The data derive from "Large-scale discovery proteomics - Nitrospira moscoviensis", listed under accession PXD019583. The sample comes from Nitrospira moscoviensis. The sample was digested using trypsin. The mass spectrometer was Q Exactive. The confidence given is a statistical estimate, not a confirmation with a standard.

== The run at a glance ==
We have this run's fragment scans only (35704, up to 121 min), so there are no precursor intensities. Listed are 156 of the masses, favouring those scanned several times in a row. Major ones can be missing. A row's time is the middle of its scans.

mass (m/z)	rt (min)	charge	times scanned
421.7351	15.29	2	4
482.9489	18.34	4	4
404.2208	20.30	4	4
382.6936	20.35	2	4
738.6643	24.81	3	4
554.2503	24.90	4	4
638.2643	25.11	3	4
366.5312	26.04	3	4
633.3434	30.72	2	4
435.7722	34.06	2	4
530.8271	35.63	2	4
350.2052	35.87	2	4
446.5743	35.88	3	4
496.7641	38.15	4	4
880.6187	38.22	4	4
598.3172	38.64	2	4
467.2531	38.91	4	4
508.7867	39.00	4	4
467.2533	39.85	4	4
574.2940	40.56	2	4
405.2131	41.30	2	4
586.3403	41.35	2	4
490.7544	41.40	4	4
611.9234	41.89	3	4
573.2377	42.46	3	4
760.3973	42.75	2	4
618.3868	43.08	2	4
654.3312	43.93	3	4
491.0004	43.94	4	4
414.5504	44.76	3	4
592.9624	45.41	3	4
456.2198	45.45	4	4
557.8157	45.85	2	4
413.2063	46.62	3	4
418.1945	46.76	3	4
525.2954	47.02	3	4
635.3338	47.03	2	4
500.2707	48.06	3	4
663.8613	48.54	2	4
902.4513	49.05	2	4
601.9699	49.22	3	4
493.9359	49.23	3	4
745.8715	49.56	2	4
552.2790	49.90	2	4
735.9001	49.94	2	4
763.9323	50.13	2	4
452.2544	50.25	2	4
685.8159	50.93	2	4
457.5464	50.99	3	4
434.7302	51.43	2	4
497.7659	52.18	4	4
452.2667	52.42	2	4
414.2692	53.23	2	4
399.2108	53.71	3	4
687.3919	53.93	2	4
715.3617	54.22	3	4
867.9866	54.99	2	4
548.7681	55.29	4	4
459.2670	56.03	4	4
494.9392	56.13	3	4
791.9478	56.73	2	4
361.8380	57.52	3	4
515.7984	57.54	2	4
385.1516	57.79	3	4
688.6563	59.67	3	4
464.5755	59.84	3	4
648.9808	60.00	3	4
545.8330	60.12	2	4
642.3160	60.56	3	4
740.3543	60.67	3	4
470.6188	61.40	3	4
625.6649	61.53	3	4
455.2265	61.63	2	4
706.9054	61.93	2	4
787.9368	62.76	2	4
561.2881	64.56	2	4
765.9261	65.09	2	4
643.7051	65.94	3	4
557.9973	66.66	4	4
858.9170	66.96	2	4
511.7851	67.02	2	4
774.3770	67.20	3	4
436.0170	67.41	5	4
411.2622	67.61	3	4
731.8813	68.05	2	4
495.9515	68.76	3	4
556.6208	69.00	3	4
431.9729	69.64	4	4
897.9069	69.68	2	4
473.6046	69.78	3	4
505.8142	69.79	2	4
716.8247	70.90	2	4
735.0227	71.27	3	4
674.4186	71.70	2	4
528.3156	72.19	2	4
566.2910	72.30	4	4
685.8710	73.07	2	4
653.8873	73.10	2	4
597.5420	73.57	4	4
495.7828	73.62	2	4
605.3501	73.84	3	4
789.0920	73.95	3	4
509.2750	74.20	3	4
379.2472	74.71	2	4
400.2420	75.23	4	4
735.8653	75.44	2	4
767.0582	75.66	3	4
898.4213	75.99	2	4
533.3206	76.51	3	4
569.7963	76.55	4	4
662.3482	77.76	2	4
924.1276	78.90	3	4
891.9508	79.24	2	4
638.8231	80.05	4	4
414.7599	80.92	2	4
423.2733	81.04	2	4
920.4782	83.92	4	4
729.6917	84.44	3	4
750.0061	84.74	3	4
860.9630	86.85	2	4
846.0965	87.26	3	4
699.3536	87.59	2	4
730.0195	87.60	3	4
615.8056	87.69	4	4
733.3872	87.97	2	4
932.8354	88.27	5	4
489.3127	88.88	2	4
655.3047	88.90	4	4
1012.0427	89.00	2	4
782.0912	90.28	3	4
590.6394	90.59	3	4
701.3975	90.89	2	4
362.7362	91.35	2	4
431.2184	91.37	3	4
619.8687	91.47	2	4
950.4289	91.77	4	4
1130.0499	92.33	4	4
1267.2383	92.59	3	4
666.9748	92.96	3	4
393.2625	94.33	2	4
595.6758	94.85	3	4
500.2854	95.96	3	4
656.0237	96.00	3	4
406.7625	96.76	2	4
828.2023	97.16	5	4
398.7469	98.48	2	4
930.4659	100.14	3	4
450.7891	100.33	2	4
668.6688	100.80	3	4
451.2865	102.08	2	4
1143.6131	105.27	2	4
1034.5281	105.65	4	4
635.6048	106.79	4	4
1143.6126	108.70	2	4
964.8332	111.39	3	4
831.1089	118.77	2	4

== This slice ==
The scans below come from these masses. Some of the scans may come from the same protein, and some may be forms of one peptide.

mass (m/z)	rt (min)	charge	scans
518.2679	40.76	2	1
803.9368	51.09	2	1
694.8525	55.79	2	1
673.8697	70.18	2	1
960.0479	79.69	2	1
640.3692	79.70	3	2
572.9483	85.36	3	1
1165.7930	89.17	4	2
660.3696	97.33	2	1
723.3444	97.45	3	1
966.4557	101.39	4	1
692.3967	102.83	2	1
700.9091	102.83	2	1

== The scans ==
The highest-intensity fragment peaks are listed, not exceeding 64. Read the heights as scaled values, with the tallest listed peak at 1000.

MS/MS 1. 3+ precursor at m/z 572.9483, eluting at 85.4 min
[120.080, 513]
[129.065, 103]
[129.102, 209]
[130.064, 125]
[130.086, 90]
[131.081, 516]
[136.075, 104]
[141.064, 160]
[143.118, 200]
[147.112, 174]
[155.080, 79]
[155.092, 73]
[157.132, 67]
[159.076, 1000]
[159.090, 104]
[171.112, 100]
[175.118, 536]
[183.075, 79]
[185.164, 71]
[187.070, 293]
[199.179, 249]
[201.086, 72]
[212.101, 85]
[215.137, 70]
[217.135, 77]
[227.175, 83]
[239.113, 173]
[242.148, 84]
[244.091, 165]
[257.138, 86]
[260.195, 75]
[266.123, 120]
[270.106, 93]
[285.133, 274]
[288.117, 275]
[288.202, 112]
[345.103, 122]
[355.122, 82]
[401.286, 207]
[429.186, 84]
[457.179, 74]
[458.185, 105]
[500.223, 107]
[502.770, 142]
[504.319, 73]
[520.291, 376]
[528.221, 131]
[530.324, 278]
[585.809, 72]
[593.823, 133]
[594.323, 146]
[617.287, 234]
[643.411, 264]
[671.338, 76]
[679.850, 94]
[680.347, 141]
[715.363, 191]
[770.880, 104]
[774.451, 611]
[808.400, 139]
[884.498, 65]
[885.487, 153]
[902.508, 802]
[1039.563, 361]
Best candidate: TGEAGDFHQMLELLR 99%
Peaks accounted for: immonium F = 120.080; int(AG) = 129.065; a2 = 131.081; b2-H2O = 141.064; b2 = 159.076; y1 = 175.118; int(EA-H2O) = 183.075; int(GE) = 187.070; int(LL-CO) = 199.179; int(EA) = 201.086; int(LL) = 227.175; int(AGD) = 244.091; int(FH-CO) = 257.138; int(HQ) = 266.123; b3-H2O = 270.106; int(FH) = 285.133; b3 = 288.117; y2 = 288.202; y3 = 401.286; int(GDFH) = 457.179; y8^2 = 520.291; int(DFHQ) = 528.221; y4 = 530.324; y9^2 = 593.823; y9^2 isotope = 594.323; y5 = 643.411; y11-NH3^2 = 671.338; y11^2 = 679.850; y11^2 isotope = 680.347; y12^2 = 715.363; y13-H2O^2 = 770.880; y6 = 774.451; y14^2 = 808.400; y7-H2O = 884.498; y7-NH3 = 885.487; y7 = 902.508; y8 = 1039.563

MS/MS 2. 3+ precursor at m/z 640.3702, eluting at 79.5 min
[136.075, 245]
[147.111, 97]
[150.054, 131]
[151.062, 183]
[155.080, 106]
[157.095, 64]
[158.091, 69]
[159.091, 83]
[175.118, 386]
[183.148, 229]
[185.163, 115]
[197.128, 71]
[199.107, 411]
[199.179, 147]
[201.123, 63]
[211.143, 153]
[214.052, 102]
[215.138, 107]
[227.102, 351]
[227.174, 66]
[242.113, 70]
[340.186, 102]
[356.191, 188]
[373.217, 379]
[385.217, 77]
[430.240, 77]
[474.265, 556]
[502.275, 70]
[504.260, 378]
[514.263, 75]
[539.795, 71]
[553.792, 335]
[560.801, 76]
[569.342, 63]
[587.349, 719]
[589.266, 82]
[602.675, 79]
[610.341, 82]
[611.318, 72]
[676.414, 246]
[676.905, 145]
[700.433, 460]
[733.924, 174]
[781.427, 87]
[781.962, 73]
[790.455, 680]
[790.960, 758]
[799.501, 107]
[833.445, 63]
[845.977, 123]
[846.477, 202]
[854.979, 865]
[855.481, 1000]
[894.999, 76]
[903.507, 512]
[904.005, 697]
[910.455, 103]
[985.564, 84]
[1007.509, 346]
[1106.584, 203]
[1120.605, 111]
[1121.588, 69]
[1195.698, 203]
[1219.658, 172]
Best candidate: LPELDRPLGEVLLTPTR 99%
Peaks accounted for: y1-NH3 = 158.091; y1 = 175.118; a2 = 183.148; int(LT-H2O) = 197.128; int(TP) = 199.107; int(LL-CO) = 199.179; b2 = 211.143; int(LT) = 215.138; int(PE) = 227.102; int(LL) = 227.174; b3 = 340.186; y3-NH3 = 356.191; y3 = 373.217; int(LDR) = 385.217; y4 = 474.265; int(ELDR) = 514.263; b10^2 = 560.801; y5-H2O = 569.342; y5 = 587.349; y16^3 = 602.675; b11^2 = 610.341; y6 = 700.433; y13^2 = 733.924; y14^2 = 790.455; y14^2 isotope = 790.960; y7 = 799.501; y15-H2O^2 = 845.977; y15-H2O^2 isotope = 846.477; y15^2 = 854.979; y15^2 isotope = 855.481; y16-NH3^2 = 894.999; y16^2 = 903.507; y16^2 isotope = 904.005; y9 = 985.564; b10 = 1120.605; y11 = 1195.698; b11 = 1219.658

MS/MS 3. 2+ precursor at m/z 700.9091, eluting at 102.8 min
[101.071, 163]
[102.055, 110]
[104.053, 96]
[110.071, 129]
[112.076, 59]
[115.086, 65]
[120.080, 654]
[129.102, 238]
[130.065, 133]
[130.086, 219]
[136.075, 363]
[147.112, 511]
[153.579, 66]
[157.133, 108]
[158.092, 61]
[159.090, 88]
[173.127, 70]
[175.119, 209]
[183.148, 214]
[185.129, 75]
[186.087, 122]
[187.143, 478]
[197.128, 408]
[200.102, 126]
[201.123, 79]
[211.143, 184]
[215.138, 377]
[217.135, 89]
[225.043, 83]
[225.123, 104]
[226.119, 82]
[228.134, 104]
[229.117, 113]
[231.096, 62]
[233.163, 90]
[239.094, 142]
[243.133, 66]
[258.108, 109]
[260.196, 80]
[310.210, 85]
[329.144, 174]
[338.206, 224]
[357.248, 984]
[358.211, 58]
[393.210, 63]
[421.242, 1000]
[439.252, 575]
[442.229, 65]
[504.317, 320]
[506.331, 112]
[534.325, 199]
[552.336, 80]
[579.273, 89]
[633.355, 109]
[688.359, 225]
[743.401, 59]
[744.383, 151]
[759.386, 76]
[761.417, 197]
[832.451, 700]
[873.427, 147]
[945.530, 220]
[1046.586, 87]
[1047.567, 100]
Best candidate: QILTLAQEFPIK 99%
Peaks accounted for: a1 = 101.071; immonium E = 102.055; immonium F = 120.080; y1-H2O = 129.102; y1-NH3 = 130.086; y1 = 147.112; int(LA-CO) = 157.133; int(PI-CO) = 183.148; int(LA) = 185.129; int(LT-CO) = 187.143; int(LT-H2O) = 197.128; int(AQ) = 200.102; int(PI) = 211.143; int(LT) = 215.138; b2-NH3 = 225.123; int(QE) = 258.108; y2 = 260.196; int(AQE) = 329.144; b3-NH3 = 338.206; y3 = 357.248; int(FPI) = 358.211; b4-NH3 = 439.252; int(LAQE) = 442.229; y4 = 504.317; b5-NH3 = 552.336; y5 = 633.355; y6-H2O = 743.401; y6-NH3 = 744.383; y6 = 761.417; y7 = 832.451; y8 = 945.530; y9 = 1046.586

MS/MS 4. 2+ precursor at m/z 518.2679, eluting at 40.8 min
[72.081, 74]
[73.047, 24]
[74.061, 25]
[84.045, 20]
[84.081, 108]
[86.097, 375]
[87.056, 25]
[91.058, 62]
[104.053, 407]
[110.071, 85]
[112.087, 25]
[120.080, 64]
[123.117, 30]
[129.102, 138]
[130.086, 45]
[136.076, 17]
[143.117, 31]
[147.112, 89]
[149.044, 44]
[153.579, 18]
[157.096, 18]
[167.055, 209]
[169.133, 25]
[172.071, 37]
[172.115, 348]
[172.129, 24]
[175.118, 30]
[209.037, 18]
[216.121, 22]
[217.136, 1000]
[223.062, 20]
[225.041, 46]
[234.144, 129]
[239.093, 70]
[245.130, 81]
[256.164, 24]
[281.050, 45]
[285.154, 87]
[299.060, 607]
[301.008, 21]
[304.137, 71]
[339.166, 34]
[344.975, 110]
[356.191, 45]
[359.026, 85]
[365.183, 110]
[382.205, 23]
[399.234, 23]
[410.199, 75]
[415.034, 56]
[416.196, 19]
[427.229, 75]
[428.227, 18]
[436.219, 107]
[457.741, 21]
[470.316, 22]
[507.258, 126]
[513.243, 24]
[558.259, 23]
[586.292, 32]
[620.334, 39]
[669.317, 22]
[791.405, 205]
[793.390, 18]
Best candidate: MIGNIAAMSK 99%
Peaks accounted for: immonium K-NH3 = 84.081; immonium L/I = 86.097; immonium N = 87.056; immonium M = 104.053; y1-H2O = 129.102; y1-NH3 = 130.086; y1 = 147.112; int(GN) = 172.071; a2 = 217.136; y2 = 234.144; b2 = 245.130; int(IAA) = 256.164; int(IGN) = 285.154; int(GNIA) = 356.191; y3 = 365.183; b4 = 416.196; y4 = 436.219; y5 = 507.258; y8 = 791.405

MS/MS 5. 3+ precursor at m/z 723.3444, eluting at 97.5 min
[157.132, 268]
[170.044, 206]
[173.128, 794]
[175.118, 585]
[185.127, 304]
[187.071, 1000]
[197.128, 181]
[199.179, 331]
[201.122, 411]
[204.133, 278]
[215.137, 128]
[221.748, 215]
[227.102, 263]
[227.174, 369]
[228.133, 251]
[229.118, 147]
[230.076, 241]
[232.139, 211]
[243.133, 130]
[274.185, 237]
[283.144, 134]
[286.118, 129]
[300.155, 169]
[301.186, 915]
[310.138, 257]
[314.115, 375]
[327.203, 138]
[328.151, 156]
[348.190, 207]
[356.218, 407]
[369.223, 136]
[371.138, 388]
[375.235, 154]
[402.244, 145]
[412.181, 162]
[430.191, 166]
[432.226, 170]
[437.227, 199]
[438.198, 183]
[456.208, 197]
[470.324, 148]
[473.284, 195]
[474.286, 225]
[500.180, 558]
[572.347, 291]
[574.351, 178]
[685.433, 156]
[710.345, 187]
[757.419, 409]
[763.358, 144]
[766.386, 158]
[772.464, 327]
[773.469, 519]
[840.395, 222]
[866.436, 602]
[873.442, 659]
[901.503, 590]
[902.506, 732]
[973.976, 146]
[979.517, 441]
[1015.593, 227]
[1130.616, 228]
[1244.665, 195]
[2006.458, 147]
Best candidate: unknown

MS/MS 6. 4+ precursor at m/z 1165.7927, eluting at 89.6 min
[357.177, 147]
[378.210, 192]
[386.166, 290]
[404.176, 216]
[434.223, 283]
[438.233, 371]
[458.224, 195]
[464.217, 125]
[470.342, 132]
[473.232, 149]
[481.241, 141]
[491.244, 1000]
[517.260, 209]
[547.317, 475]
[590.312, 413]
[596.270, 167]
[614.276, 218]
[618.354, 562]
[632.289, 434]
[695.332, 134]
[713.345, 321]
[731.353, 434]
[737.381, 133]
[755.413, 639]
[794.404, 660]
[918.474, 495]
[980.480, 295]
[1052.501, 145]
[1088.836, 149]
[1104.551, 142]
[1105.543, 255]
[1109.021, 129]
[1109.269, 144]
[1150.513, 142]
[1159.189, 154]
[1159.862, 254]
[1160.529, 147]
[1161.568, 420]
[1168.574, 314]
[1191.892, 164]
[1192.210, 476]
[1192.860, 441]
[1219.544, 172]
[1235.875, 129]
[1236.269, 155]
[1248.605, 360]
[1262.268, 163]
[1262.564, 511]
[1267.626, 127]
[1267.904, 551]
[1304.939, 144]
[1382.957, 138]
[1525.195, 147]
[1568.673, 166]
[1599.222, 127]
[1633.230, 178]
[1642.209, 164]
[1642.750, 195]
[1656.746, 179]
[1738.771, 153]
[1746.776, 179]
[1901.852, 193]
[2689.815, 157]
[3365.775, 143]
Best candidate: none found

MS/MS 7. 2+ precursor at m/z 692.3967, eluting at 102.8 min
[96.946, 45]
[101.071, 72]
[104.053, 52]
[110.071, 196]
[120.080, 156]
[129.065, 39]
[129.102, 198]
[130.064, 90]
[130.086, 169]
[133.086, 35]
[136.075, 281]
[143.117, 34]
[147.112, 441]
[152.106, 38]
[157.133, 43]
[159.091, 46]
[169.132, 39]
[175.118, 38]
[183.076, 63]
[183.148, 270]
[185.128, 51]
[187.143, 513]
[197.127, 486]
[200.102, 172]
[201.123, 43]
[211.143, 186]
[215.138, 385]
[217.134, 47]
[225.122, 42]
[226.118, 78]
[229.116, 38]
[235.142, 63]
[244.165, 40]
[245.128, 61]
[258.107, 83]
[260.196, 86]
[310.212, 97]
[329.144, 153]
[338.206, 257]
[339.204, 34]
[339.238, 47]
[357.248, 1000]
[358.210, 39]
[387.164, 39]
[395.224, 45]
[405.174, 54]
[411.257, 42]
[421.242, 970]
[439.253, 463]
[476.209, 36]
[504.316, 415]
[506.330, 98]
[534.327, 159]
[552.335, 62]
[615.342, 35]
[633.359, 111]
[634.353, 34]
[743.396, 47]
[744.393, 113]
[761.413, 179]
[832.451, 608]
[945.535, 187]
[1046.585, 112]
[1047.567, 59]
Compared with scan 3, this peptide measures about 17.02 Da lighter. The peaks in common include scan 3's y2, y3, y4, y5, y6, y7, y8 and y9.
Best candidate: (pyro)-QILTLAQEFPIK 99%
Peaks accounted for: immonium Q = 101.071; immonium F = 120.080; y1-H2O = 129.102; y1-NH3 = 130.086; y1 = 147.112; int(LA-CO) = 157.133; int(PI-CO) = 183.148; int(LA) = 185.128; int(LT-CO) = 187.143; a2 = 197.127; int(AQ) = 200.102; int(PI) = 211.143; int(LT) = 215.138; int(FP-CO) = 217.134; b2 = 225.122; int(FP) = 245.128; int(QE) = 258.107; y2 = 260.196; a3 = 310.212; int(AQE) = 329.144; b3 = 338.206; y3-H2O = 339.238; y3 = 357.248; int(FPI) = 358.210; int(QEF-H2O) = 387.164; int(QEF) = 405.174; a4 = 411.257; b4-H2O = 421.242; b4 = 439.253; int(AQEF) = 476.209; y4 = 504.316; b5-H2O = 534.327; b5 = 552.335; y5-H2O = 615.342; y5 = 633.359; y6-NH3 = 744.393; y6 = 761.413; y7 = 832.451; y8 = 945.535; y9 = 1046.585

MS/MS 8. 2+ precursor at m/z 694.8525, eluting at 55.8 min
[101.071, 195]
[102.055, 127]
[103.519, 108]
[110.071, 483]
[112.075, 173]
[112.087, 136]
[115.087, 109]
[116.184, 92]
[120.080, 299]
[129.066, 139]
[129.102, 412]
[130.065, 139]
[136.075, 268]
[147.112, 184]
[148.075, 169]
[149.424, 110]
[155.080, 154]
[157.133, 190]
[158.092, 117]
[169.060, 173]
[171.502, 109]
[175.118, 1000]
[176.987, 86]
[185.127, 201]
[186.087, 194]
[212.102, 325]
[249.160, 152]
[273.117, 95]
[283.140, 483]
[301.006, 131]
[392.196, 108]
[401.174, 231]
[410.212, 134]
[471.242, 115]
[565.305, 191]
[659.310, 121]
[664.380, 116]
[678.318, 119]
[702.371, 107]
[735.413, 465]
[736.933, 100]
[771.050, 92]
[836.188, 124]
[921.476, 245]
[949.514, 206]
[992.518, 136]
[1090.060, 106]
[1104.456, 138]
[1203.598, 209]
Best candidate: GQPNAWAVYQVR 99%
Peaks accounted for: immonium Q = 101.071; immonium R-NH3 = 112.087; immonium Y = 136.075; a2 = 158.092; b2-NH3 = 169.060; y1 = 175.118; b2 = 186.087; b3 = 283.140; y4 = 565.305; y5 = 664.380; y6 = 735.413; y7 = 921.476; y8 = 992.518; y10 = 1203.598

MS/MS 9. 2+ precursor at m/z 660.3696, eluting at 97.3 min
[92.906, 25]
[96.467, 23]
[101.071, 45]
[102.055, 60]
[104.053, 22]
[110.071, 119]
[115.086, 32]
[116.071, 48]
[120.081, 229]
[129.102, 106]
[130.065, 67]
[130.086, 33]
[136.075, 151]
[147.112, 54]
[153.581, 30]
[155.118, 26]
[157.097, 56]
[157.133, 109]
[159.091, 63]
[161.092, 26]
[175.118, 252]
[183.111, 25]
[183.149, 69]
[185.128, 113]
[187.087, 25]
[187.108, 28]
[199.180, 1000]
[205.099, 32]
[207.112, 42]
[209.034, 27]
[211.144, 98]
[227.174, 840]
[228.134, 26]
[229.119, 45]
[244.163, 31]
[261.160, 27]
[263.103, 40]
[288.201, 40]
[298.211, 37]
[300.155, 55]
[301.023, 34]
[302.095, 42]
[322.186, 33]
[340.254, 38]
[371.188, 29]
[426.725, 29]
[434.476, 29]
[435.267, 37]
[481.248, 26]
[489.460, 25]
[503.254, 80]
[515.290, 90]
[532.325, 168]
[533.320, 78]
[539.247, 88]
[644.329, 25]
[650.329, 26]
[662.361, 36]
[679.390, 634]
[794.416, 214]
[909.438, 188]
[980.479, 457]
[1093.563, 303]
Best candidate: ILIADDFPLFR 99%
Peaks accounted for: immonium F = 120.081; int(IA-CO) = 157.133; y1 = 175.118; int(PL-CO) = 183.149; int(IA) = 185.128; a2 = 199.180; int(PL) = 211.144; b2 = 227.174; int(LF) = 261.160; int(DF) = 263.103; int(LIA) = 298.211; int(IAD) = 300.155; int(ADD) = 302.095; y2 = 322.186; b3 = 340.254; y3 = 435.267; y4-NH3 = 515.290; y4 = 532.325; y5-NH3 = 662.361; y5 = 679.390; y6 = 794.416; y7 = 909.438; y8 = 980.479; y9 = 1093.563

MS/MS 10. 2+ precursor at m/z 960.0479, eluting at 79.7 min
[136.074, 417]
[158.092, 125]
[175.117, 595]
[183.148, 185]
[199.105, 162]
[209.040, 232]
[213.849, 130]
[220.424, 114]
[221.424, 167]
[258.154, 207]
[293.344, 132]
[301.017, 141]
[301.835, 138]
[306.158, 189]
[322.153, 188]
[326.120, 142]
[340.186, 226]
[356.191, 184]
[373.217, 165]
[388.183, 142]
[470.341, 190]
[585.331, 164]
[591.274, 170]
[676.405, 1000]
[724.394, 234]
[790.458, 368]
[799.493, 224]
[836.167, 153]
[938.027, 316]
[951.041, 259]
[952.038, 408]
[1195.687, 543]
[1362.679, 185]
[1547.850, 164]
The same neutral mass as scan 2, at another charge and at about the same time. Recurring here: scan 2's b3, y1, y3, y7, y11 and y14^2.
Best candidate: LPELDRPLGEVLLTPTR 90%
Peaks accounted for: y1-NH3 = 158.092; y1 = 175.117; a2 = 183.148; int(TP) = 199.105; y2-H2O = 258.154; b3 = 340.186; y3-NH3 = 356.191; y3 = 373.217; y12^2 = 676.405; b6 = 724.394; y14^2 = 790.458; y7 = 799.493; parent-H2O^2 = 951.041; y11 = 1195.687

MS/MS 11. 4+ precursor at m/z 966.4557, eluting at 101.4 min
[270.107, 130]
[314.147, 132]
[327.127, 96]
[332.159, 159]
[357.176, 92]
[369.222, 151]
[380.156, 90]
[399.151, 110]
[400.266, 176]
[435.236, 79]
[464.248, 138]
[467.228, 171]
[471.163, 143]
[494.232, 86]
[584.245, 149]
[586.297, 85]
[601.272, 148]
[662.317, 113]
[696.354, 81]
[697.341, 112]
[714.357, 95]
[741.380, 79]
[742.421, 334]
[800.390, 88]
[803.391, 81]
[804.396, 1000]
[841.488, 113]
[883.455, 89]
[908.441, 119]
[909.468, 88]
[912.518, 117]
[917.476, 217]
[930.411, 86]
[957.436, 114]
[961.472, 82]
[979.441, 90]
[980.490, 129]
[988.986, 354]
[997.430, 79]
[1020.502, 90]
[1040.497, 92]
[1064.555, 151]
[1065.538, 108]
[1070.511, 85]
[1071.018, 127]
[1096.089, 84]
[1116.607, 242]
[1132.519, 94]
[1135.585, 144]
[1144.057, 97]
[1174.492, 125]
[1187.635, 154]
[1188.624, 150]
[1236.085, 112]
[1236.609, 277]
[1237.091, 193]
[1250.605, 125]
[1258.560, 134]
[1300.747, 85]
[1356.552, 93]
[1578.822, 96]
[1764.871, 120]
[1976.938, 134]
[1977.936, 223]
Best candidate: QAGC(cam)ALIGGETAEMPSFYPDGEYDLAGFAVGAVDRPK via the M+3 peak 90%
Peaks accounted for: int(PDG) = 270.107; int(PSF-H2O) = 314.147; int(PSF) = 332.159; int(IGGE) = 357.176; b4-H2O = 399.151; y3 = 400.266; b5-NH3 = 471.163; b6-NH3 = 584.245; b6 = 601.272; b7-H2O = 696.354; b7-NH3 = 697.341; b7 = 714.357; y7 = 742.421; y8 = 841.488; y9 = 912.518; b10 = 957.436; y19-NH3^2 = 980.490; y19^2 = 988.986; b11-H2O = 1040.497; y20^2 = 1070.511; y20^2 isotope = 1071.018; y11 = 1116.607; y21^2 = 1144.057; y12 = 1187.635; y23^2 = 1236.085; b13 = 1258.560; y13 = 1300.747; y15 = 1578.822; y17 = 1764.871; y19 = 1976.938; y19 isotope = 1977.936

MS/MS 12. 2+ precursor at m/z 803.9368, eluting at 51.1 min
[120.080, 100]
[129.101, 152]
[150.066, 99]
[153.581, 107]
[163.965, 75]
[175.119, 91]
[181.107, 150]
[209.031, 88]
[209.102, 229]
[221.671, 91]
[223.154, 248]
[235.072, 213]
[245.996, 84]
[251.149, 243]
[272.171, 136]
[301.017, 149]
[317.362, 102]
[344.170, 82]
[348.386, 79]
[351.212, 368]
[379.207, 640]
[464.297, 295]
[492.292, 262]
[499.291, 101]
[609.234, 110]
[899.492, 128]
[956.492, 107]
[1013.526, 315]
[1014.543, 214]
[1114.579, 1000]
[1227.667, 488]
Best candidate: GLAHITGGGITENLPR via the M+1 peak 90%
Peaks accounted for: y1 = 175.119; int(AH-CO) = 181.107; int(AH) = 209.102; int(HI-CO) = 223.154; int(HI) = 251.149; y2 = 272.171; a4 = 351.212; b4 = 379.207; a5 = 464.297; b5 = 492.292; y4 = 499.291; y8 = 899.492; y10 = 1013.526; y11 = 1114.579; y12 = 1227.667

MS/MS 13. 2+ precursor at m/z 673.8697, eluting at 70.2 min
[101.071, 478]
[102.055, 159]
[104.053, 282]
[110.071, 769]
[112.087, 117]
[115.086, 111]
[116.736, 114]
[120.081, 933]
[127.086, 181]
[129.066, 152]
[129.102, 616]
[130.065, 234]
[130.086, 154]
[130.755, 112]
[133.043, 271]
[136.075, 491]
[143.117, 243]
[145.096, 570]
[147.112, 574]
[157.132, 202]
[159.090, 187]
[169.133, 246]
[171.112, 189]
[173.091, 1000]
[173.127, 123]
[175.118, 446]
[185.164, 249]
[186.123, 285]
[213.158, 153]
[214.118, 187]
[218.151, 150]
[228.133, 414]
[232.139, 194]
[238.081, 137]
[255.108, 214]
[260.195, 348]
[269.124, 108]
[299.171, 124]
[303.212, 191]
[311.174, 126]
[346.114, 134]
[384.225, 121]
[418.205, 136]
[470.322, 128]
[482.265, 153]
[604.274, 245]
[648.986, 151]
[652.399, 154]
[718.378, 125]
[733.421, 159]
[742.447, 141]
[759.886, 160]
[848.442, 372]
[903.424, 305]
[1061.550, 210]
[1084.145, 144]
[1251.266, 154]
Best candidate: TALNVDAGMTLLK 99%
Peaks accounted for: immonium M = 104.053; y1-H2O = 129.102; y1-NH3 = 130.086; a2 = 145.096; y1 = 147.112; b2 = 173.091; y2 = 260.195; int(ALN) = 299.171; b5-NH3 = 482.265; y7 = 733.421; y8 = 848.442; y10 = 1061.550

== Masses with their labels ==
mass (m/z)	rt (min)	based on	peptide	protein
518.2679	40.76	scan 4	MIGNIAAMSK	rsbS
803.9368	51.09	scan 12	GLAHITGGGITENLPR via the M+1 peak	purM
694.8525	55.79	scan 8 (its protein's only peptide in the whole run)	GQPNAWAVYQVR	Uncharacterized protein (A0A0K2GCU6) (rests on one peptide)
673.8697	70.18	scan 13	TALNVDAGMTLLK	rsbS
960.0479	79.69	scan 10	LPELDRPLGEVLLTPTR	purM
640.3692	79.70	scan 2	LPELDRPLGEVLLTPTR	purM
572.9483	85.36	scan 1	TGEAGDFHQMLELLR	Response regulator, LuxR family (A0A0K2GHE4)
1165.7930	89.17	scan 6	not assigned	-
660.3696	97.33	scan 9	ILIADDFPLFR	Response regulator, LuxR family (A0A0K2GHE4)
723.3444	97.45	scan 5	not assigned	-
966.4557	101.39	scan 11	QAGC(cam)ALIGGETAEMPSFYPDGEYDLAGFAVGAVDRPK via the M+3 peak	purM
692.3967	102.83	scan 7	(pyro)-QILTLAQEFPIK	purM
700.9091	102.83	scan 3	QILTLAQEFPIK	purM

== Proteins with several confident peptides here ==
- Scans 1 and 9: 2 peptides of Response regulator, LuxR family (NITMOv2_3972, A0A0K2GHE4). These scans cover residues 4-14 and 30-44 of its 210 residues.
- Scans 2, 3, 7, 10, 11 and 12: 4 peptides of Phosphoribosylformylglycinamidine cyclo-ligase (purM, A0A0K2G9D1). These scans cover residues 128-164, 209-225 and 230-257 of its 345 residues.
- Scans 4 and 13: 2 peptides of Antagonist of RsbT (rsbS, A0A0K2GDS4). These scans cover residues 62-71 and 102-114 of its 127 residues.